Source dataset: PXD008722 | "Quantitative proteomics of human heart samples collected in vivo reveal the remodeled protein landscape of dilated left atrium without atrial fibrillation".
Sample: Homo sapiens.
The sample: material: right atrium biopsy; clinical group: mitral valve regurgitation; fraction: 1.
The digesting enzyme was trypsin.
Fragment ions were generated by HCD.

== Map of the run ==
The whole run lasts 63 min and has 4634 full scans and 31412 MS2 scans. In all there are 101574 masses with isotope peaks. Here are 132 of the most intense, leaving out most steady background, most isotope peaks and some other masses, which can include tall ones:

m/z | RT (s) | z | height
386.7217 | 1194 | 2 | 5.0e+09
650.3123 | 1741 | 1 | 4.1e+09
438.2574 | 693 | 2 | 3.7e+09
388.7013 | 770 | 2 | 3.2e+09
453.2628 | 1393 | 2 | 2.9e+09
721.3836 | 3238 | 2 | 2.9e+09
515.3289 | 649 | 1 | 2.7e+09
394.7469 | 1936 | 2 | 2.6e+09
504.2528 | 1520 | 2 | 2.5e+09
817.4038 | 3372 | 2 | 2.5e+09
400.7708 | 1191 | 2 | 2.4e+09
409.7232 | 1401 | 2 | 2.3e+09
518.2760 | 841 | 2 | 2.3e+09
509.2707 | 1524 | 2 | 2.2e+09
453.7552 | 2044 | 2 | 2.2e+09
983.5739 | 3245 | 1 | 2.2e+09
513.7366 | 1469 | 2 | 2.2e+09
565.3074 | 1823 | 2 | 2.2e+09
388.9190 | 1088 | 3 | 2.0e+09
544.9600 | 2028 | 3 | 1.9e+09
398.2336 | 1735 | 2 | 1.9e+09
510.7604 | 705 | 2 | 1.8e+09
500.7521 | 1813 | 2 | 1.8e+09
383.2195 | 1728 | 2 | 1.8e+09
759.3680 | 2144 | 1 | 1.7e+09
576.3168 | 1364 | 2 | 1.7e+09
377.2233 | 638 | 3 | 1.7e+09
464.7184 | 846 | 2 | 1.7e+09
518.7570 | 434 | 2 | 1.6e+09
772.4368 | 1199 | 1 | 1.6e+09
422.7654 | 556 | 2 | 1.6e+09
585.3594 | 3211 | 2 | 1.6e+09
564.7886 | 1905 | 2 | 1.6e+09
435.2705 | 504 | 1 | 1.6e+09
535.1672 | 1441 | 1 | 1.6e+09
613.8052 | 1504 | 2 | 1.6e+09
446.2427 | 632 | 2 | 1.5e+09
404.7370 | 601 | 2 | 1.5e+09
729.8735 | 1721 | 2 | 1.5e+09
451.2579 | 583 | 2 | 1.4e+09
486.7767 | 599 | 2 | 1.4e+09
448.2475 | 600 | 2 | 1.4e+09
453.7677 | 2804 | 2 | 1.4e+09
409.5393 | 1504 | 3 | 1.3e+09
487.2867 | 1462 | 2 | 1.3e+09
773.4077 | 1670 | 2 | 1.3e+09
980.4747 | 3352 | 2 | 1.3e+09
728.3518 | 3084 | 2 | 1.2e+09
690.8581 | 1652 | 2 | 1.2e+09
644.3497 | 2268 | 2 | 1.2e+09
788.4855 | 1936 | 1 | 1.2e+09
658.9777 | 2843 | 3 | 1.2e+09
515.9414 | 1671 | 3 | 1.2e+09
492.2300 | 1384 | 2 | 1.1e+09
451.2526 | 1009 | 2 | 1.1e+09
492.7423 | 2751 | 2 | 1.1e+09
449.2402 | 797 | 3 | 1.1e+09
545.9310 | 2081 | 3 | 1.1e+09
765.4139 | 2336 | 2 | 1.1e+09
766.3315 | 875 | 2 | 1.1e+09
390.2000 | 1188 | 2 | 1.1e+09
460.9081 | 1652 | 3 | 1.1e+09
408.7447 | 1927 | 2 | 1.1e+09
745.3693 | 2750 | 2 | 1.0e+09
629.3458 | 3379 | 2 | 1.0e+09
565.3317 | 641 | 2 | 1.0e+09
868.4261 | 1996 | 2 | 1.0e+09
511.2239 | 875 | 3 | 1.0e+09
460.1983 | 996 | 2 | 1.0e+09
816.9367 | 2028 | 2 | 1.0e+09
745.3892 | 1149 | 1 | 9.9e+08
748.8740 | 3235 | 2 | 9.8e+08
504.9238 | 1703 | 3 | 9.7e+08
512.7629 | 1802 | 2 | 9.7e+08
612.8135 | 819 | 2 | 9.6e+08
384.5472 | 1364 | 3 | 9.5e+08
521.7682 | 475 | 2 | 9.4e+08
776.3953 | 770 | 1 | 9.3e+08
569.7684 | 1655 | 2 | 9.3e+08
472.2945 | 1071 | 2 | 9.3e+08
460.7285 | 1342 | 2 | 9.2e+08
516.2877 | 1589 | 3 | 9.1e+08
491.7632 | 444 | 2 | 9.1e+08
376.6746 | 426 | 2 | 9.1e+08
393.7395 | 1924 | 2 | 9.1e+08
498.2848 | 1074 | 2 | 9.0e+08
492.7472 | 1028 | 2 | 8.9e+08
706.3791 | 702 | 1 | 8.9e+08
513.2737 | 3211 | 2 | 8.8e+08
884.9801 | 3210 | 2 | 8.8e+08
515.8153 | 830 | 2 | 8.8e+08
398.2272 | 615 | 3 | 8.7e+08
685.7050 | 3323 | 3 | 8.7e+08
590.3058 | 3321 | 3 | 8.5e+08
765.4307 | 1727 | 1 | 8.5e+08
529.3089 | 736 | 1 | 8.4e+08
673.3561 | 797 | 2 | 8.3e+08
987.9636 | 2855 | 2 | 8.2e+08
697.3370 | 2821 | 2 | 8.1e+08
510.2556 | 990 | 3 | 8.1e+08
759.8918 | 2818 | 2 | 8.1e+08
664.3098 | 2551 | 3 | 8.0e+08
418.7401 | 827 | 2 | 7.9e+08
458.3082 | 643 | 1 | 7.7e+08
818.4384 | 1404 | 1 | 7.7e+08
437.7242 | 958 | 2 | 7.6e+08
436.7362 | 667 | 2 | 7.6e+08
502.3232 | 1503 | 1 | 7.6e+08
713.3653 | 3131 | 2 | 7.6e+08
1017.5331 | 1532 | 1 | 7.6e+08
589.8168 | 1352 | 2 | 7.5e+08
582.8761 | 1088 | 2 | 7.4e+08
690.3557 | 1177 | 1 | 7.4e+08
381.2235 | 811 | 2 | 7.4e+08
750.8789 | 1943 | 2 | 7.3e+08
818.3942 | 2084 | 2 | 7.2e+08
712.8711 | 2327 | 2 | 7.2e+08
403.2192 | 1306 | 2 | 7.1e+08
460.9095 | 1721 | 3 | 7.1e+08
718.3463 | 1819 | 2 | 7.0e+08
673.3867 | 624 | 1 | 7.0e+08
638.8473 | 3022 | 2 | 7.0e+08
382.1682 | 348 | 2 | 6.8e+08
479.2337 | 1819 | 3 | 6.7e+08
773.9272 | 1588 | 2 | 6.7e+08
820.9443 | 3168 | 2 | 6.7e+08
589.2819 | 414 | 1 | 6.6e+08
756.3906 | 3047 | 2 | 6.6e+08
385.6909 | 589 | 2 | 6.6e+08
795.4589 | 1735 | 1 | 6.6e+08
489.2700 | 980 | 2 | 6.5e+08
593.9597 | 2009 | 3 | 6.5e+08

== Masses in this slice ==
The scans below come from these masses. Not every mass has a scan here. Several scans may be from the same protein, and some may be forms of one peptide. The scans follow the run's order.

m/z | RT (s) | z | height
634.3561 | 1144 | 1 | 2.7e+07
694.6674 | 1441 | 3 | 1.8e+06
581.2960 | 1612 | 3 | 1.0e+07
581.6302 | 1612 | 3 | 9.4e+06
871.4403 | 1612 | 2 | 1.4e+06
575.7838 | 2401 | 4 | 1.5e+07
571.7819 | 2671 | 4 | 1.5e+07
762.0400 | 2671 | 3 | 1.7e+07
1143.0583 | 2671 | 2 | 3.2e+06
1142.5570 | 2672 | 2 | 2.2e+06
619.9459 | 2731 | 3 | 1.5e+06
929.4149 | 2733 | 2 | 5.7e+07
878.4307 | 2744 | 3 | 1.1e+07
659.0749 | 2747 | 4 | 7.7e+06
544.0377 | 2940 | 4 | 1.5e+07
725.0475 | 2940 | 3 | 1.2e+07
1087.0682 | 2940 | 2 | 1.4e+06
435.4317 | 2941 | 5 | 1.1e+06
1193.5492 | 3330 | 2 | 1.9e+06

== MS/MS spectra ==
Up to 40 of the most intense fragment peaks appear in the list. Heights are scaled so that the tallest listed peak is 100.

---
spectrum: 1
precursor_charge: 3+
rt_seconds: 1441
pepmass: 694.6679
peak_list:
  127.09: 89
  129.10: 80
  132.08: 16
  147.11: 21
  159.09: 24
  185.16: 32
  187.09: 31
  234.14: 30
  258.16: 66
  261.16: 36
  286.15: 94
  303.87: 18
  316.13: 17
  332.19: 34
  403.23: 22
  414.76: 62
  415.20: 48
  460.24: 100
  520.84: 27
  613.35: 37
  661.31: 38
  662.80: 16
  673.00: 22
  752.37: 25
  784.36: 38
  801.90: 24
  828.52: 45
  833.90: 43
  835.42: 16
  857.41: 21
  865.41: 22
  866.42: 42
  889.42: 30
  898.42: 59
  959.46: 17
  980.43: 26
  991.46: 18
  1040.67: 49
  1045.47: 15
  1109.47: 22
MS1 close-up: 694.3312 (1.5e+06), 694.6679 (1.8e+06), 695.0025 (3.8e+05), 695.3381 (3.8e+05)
Possible identities:
1) VWEVKDSKEDSDM(+15.99)LAAGGK isolated at M+1 [high]
Protein: Reticulon-4 (RTN4, Q9NQC3)
Marked peaks: b2 286.15, y1-H2O 129.10, a2 258.16, y17²⁺ 898.42, b3 415.20, y16²⁺ 833.90, y17-CH4SO²⁺ 866.42, y18³⁺ 661.31, y15²⁺ 784.36, y3 261.16, y4 332.19, y17-H2O²⁺ 889.42, y10 980.43, y15-CH4SO²⁺ 752.37, y16-CH4SO²⁺ 801.90, imm. W 159.09, y5 403.23, y9 865.41, p-CH4SO³⁺ 673.00, y11 1109.47, y1 147.11, y18²⁺ 991.46, int(WE) 316.13, y18-CH4SO²⁺ 959.46, y13²⁺ 662.80, y11-CH4SO 1045.47

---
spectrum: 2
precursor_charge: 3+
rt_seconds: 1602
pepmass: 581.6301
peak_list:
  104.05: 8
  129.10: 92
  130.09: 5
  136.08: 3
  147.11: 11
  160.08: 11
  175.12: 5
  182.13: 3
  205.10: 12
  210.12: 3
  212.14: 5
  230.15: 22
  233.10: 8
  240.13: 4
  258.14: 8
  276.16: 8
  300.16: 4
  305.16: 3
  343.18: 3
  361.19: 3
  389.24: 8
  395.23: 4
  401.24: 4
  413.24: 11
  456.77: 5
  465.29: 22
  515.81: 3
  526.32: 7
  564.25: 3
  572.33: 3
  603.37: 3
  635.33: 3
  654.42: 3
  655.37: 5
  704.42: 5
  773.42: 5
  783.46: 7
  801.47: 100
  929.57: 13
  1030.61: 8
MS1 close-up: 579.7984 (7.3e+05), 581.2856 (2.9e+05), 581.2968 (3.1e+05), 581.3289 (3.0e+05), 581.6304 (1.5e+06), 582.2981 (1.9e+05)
Possible identities:
1) RLIEMTAEYAC(+57.02)TRK isolated at M+1 [low]
Protein: Complex I assembly factor ACAD9, mitochondrial (ACAD9, Q9H845), if the peptide is right
Marked peaks: y1-H2O 129.10, y1 147.11, imm. M 104.05, y1-NH3 130.09, imm. Y 136.08, y5 635.33

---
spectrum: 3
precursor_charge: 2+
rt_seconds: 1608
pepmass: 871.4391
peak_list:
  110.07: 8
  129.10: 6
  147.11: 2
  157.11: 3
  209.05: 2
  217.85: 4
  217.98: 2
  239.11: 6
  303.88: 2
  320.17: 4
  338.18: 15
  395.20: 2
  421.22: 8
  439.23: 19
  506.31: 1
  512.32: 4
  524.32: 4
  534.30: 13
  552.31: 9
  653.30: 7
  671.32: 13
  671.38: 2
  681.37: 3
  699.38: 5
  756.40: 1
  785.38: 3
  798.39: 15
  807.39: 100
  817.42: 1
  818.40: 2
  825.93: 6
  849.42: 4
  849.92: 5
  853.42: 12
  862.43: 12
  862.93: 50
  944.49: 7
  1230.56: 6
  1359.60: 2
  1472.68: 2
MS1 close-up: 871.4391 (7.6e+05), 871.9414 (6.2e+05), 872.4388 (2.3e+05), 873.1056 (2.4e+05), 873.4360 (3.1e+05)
Possible identities:
1) RLIEMTAEYAC(+57.02)TRK [fairly high]
Protein: Complex I assembly factor ACAD9, mitochondrial (ACAD9, Q9H845)
Marked peaks: p-NH3²⁺ 862.93, y6 798.39, p-H2O²⁺ 862.43, b8 944.49, y1-H2O 129.10, y10 1230.56, b4 512.32, y1 147.11, y11 1359.60, y12 1472.68

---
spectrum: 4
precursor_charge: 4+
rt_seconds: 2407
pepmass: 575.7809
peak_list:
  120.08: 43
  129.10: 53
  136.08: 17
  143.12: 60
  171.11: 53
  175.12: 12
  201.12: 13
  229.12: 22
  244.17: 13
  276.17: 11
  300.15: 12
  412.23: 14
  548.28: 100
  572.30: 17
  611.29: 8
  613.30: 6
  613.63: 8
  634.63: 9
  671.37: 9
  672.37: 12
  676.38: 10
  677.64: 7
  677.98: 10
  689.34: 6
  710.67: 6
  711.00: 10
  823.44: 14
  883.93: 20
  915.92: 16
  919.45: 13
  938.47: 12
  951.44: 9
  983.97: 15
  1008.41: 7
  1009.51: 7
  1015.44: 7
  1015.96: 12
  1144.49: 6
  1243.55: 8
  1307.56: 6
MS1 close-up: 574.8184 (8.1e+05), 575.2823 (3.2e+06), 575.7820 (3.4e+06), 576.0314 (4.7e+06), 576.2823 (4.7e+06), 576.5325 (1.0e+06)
Possible identities:
1) VAVEAPM(+15.99)REEYADFKPFER [high]
Protein: Reticulon-4 (RTN4, Q9NQC3)
Marked peaks: y4 548.28, a2 143.12, b2 171.11, imm. F 120.08, int(VE) 229.12, y14-CH4SO²⁺ 883.93, imm. Y 136.08, y14²⁺ 915.92, y16-CH4SO²⁺ 983.97, y6²⁺ 412.23, y6 823.44, y15-CH4SO²⁺ 919.45, int(VE-CO) 201.12, y7 938.47, y1 175.12, y16²⁺ 1015.96, int(AVE) 300.15, int(FK) 276.17, y16³⁺ isotope 677.98, y5 676.38, y17³⁺ isotope 711.00, y15²⁺ 951.44, y15³⁺ 634.63, y8 1009.51, y16³⁺ 677.64, y17³⁺ 710.67

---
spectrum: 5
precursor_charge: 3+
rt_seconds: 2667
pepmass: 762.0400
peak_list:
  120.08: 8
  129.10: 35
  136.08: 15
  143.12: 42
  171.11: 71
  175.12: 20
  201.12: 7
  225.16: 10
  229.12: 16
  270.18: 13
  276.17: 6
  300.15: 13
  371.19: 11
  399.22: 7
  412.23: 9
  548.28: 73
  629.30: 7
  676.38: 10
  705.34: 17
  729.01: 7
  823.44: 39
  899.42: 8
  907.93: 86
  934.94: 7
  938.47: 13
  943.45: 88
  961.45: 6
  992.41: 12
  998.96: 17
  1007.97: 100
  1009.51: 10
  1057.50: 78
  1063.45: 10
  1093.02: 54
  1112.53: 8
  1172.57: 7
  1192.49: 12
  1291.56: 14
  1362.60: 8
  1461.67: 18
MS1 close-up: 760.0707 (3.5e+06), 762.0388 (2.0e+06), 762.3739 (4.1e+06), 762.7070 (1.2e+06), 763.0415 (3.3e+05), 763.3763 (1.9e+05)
Relative to scan 4, the neutral mass is about 16.00 Da lighter. Recurring here: that scan's b2, y1, y4, y5, y6, y6²⁺, y7 and y8. Shifted by that mass, divided by the ion's charge: scan 4's y14²⁺ to 907.93, y15²⁺ to 943.45, y16²⁺ to 1007.97, y17³⁺ to 705.34.
Possible identities:
1) VAVEAPMREEYADFKPFER [high]
Protein: Reticulon-4 (RTN4, Q9NQC3)
Marked peaks: y16²⁺ 1007.97, y15²⁺ 943.45, y14²⁺ 907.93, y17²⁺ 1057.50, y4 548.28, b2 171.11, y18²⁺ 1093.02, a2 143.12, y6 823.44, y1 175.12, b13 1461.67, y16-H2O²⁺ 998.96, y17³⁺ 705.34, int(VE) 229.12, imm. Y 136.08, int(AVE) 300.15, b3 270.18, y7 938.47, int(AVEA) 371.19, y8 1009.51, y5 676.38, y6²⁺ 412.23, y14-NH3²⁺ 899.42, b10 1112.53, imm. F 120.08, b11-H2O²⁺ 629.30, int(VE-CO) 201.12, y15-NH3²⁺ 934.94, y18³⁺ 729.01, b4 399.22, y9 1172.57, int(FK) 276.17

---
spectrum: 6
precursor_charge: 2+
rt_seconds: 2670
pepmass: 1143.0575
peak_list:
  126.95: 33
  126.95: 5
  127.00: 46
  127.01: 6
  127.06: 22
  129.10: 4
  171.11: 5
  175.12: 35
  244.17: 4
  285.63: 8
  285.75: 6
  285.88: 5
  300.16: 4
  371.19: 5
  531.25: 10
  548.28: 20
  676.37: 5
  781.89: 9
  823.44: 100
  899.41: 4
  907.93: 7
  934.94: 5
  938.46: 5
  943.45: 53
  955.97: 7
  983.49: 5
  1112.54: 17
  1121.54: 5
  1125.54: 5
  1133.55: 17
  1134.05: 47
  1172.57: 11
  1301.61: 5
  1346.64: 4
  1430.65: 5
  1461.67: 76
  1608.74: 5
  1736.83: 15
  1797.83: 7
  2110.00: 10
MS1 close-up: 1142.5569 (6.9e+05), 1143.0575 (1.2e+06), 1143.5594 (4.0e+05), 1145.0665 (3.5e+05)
Possible identities:
1) VAVEAPMREEYADFKPFER isolated at M+1 [high]
Protein: Reticulon-4 (RTN4, Q9NQC3)
Marked peaks: y6 823.44, b13 1461.67, y15²⁺ 943.45, p-NH3²⁺ 1134.05, y1 175.12, y4 548.28, p-H2O²⁺ 1133.55, b10 1112.54, b15 1736.83, y9 1172.57, y4-NH3 531.25, b18 2110.00, y14²⁺ 907.93, y14-NH3 1797.83, y5 676.37, b14 1608.74, y7 938.46, y15-NH3²⁺ 934.94, b2 171.11, int(AVEA) 371.19, y11 1430.65, y10 1301.61, b9 983.49, b12 1346.64, y14-NH3²⁺ 899.41, int(AVE) 300.16

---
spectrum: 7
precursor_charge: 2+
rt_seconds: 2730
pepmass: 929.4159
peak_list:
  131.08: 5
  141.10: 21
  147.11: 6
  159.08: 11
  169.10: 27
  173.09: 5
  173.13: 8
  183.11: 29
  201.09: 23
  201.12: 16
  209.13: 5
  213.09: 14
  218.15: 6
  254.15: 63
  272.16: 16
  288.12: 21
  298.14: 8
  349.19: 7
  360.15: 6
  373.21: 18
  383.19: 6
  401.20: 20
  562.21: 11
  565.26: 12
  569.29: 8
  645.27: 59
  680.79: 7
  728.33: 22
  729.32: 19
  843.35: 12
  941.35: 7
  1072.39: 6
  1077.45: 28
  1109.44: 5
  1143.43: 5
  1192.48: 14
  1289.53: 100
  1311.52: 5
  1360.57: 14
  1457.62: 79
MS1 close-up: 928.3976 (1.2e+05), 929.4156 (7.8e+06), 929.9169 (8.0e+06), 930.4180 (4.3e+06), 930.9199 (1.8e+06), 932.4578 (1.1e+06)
Possible identities:
1) LSAEPAPDFSDYSEMAK [high]
Protein: Reticulon-4 (RTN4, Q9NQC3)
Marked peaks: y11 1289.53, y13 1457.62, b3-H2O 254.15, y11²⁺ 645.27, b2-H2O 183.11, y9 1077.45, int(PA) 169.10, int(AE) 201.09, y6 728.33, int(PA-CO) 141.10, int(SAE) 288.12, b4 401.20, y13²⁺ 729.32, a4 373.21, b3 272.16, b2 201.12, y12 1360.57, int(PD) 213.09, y10 1192.48, y7 843.35, y5 565.26, int(SA) 159.08, int(PDFSD) 562.21, a2 173.13, b6 569.29, int(AEP) 298.14, y12²⁺ 680.79, y3 349.19, y2 218.15, int(PDF) 360.15, b4-H2O 383.19, y1 147.11, int(SA-CO) 131.08, int(AE-CO) 173.09

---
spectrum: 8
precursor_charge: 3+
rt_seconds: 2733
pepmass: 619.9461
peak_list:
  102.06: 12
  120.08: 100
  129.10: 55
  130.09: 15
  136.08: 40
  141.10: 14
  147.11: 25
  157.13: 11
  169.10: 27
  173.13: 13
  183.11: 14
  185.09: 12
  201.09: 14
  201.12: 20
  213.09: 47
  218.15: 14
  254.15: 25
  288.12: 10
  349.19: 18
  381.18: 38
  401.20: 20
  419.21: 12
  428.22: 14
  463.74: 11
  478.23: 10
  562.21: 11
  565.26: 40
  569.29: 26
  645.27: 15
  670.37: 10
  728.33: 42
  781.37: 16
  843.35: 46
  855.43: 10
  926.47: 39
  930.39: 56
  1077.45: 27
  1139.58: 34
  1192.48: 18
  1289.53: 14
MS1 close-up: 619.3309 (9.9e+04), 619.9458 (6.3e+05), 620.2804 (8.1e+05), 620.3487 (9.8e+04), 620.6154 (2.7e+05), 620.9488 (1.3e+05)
Same neutral mass as scan 7, in a different charge state and at about the same time. Shared peaks include scan 7's y3, y5, y6, y7, y9, y10, y11 and y11²⁺.
Possible identities:
1) LSAEPAPDFSDYSEMAK [high]
Protein: Reticulon-4 (RTN4, Q9NQC3)
Marked peaks: imm. F 120.08, y8 930.39, y1-H2O 129.10, int(PD) 213.09, y7 843.35, y6 728.33, imm. Y 136.08, y5 565.26, int(PAPD) 381.18, int(PA) 169.10, y9 1077.45, b6 569.29, b3-H2O 254.15, y1 147.11, b4 401.20, b2 201.12, y10 1192.48, y3 349.19, b8 781.37, y11²⁺ 645.27, y1-NH3 130.09, int(PA-CO) 141.10, y2 218.15, y11 1289.53, int(AE) 201.09, b2-H2O 183.11, a2 173.13, imm. E 102.06, int(PD-CO) 185.09, int(PDFSD) 562.21, y4 478.23, int(SAE) 288.12

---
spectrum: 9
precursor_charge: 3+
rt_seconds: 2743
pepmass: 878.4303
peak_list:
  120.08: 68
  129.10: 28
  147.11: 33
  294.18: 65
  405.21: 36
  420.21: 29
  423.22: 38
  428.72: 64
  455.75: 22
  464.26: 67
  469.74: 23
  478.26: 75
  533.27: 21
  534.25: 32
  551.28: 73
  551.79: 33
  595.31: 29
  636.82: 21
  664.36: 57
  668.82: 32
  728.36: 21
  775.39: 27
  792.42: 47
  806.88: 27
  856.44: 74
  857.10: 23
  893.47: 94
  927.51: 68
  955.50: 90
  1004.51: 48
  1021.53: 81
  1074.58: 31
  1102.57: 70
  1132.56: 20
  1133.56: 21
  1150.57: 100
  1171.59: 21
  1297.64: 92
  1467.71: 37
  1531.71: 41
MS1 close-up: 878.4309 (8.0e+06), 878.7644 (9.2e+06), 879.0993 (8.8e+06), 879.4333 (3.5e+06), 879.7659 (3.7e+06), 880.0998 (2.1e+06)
Possible identities:
1) KRAGGANSNVFSM(+15.99)FEQTQIQEFK [high]
Protein: Myosin regulatory light chain 2, ventricular/cardiac muscle isoform (MYL2, P10916)
Marked peaks: y9 1150.57, y7 893.47, y10 1297.64, b10 955.50, y8 1021.53, b10²⁺ 478.26, b9 856.44, y4 551.28, b11 1102.57, imm. F 120.08, a10 927.51, y2 294.18, b9²⁺ 428.72, y5 664.36, y8-NH3 1004.51, y6 792.42, y12 1531.71, y3 423.22, y12-CH4SO 1467.71, y3-H2O 405.21, y1 147.11, b11²⁺ 551.79, b13²⁺ 668.82, y4-NH3 534.25, a11 1074.58, b12²⁺ 595.31, b9-NH3²⁺ 420.21, y1-H2O 129.10, b15²⁺ 806.88, y6-NH3 775.39, p-CH4SO³⁺ 857.10, b10-NH3²⁺ 469.74, y9-H2O isotope 1133.56, b12-H2O 1171.59, y4-H2O 533.27, y9-H2O 1132.56

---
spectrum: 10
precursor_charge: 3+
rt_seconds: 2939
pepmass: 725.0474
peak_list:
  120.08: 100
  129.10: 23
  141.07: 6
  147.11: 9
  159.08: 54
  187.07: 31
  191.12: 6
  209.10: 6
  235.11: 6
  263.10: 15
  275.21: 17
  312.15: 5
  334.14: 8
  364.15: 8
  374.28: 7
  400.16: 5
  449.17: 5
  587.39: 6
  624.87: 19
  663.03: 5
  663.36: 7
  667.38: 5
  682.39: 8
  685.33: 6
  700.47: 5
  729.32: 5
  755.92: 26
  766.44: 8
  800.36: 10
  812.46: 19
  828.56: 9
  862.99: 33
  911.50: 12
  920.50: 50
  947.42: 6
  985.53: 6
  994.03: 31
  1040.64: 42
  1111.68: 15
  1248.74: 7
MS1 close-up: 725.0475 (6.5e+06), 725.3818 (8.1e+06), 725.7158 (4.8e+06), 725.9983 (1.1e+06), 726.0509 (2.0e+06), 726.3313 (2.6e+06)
Possible identities:
1) DAFDTLFDHAPDKLNVVKK [high]
Protein: Alpha-parvin (PARVA, Q9NVD7)
Marked peaks: imm. F 120.08, a2 159.08, y16²⁺ 920.50, y9 1040.64, y15²⁺ 862.99, b2 187.07, y17²⁺ 994.03, y13²⁺ 755.92, y1-H2O 129.10, y14²⁺ 812.46, y11²⁺ 624.87, y2 275.21, int(FD) 263.10, y10 1111.68, y16-H2O²⁺ 911.50, y1 147.11, y7 828.56, int(FDT) 364.15, y12²⁺ 682.39, b3 334.14, y3 374.28, y17³⁺ isotope 663.36, y11 1248.74, int(HA) 209.10, y5 587.39, int(FD-CO) 235.11, y6 700.47, int(FDH) 400.16, int(PDKLNV) 667.38, b4 449.17, y17³⁺ 663.03

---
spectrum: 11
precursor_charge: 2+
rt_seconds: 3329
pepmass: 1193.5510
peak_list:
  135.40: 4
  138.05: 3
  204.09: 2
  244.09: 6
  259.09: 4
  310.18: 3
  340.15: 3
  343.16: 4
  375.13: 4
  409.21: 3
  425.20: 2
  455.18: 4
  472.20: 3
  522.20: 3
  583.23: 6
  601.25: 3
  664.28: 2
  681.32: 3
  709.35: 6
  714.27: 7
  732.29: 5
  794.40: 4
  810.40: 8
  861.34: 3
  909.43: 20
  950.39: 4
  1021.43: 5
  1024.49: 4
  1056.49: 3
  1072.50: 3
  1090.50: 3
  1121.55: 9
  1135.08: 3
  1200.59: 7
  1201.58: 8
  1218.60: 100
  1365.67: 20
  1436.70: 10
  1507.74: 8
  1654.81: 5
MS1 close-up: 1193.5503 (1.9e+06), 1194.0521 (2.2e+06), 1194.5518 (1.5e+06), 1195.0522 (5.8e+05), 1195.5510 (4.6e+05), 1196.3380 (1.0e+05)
Possible identities:
1) EEVDQMFAAFPPDVTGNLDYK [high]
Protein: Myosin regulatory light chain 2, ventricular/cardiac muscle isoform (MYL2, P10916)
Marked peaks: y11 1218.60, y12 1365.67, y13 1436.70, y10 1121.55, y7 810.40, y11-NH3 1201.58, y14 1507.74, y11-H2O 1200.59, b6-H2O 714.27, y6 709.35, b5-H2O 583.23, int(DQ) 244.09, b6 732.29, b9 1021.43, y15 1654.81, y9 1024.49, b2 259.09, int(VDQ) 343.16, b8 950.39, int(DQM) 375.13, b4-H2O 455.18, y2 310.18, int(PPDV) 409.21, b5 601.25, b7-H2O 861.34, int(EVDQ) 472.20, b3-H2O 340.15, int(DQMF) 522.20, y3 425.20

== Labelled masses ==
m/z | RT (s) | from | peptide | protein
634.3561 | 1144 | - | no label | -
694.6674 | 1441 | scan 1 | VWEVKDSKEDSDM(+15.99)LAAGGK isolated at M+1 | RTN4
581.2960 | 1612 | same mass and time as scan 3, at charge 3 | RLIEMTAEYAC(+57.02)TRK | ACAD9
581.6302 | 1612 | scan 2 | RLIEMTAEYAC(+57.02)TRK isolated at M+1 (uncertain) | ACAD9, if the peptide is right
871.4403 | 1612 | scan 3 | RLIEMTAEYAC(+57.02)TRK | ACAD9
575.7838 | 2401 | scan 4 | VAVEAPM(+15.99)REEYADFKPFER | RTN4
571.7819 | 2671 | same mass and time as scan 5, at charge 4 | VAVEAPMREEYADFKPFER | RTN4
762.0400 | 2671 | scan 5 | VAVEAPMREEYADFKPFER | RTN4
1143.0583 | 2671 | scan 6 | VAVEAPMREEYADFKPFER isolated at M+1 | RTN4
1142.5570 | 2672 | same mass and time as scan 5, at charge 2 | VAVEAPMREEYADFKPFER | RTN4
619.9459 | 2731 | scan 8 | LSAEPAPDFSDYSEMAK | RTN4
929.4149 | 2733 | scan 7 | LSAEPAPDFSDYSEMAK | RTN4
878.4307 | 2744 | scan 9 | KRAGGANSNVFSM(+15.99)FEQTQIQEFK | MYL2
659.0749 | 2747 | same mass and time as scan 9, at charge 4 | KRAGGANSNVFSM(+15.99)FEQTQIQEFK | MYL2
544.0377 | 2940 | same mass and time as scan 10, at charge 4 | DAFDTLFDHAPDKLNVVKK | PARVA
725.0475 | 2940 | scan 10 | DAFDTLFDHAPDKLNVVKK | PARVA
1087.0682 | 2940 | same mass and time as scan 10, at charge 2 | DAFDTLFDHAPDKLNVVKK | PARVA
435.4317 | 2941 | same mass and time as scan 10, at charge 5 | DAFDTLFDHAPDKLNVVKK | PARVA
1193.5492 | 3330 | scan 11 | EEVDQMFAAFPPDVTGNLDYK | MYL2

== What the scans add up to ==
- Scans 1, 4, 5, 6, 7 and 8: 3 peptides of Reticulon-4 (RTN4, Q9NQC3). These scans cover residues 374-411 and 707-723 of its 1192 residues.
- Scans 9 and 11: 2 peptides of Myosin regulatory light chain 2, ventricular/cardiac muscle isoform (MYL2, P10916). These scans cover residues 8-30 and 133-153 of its 166 residues.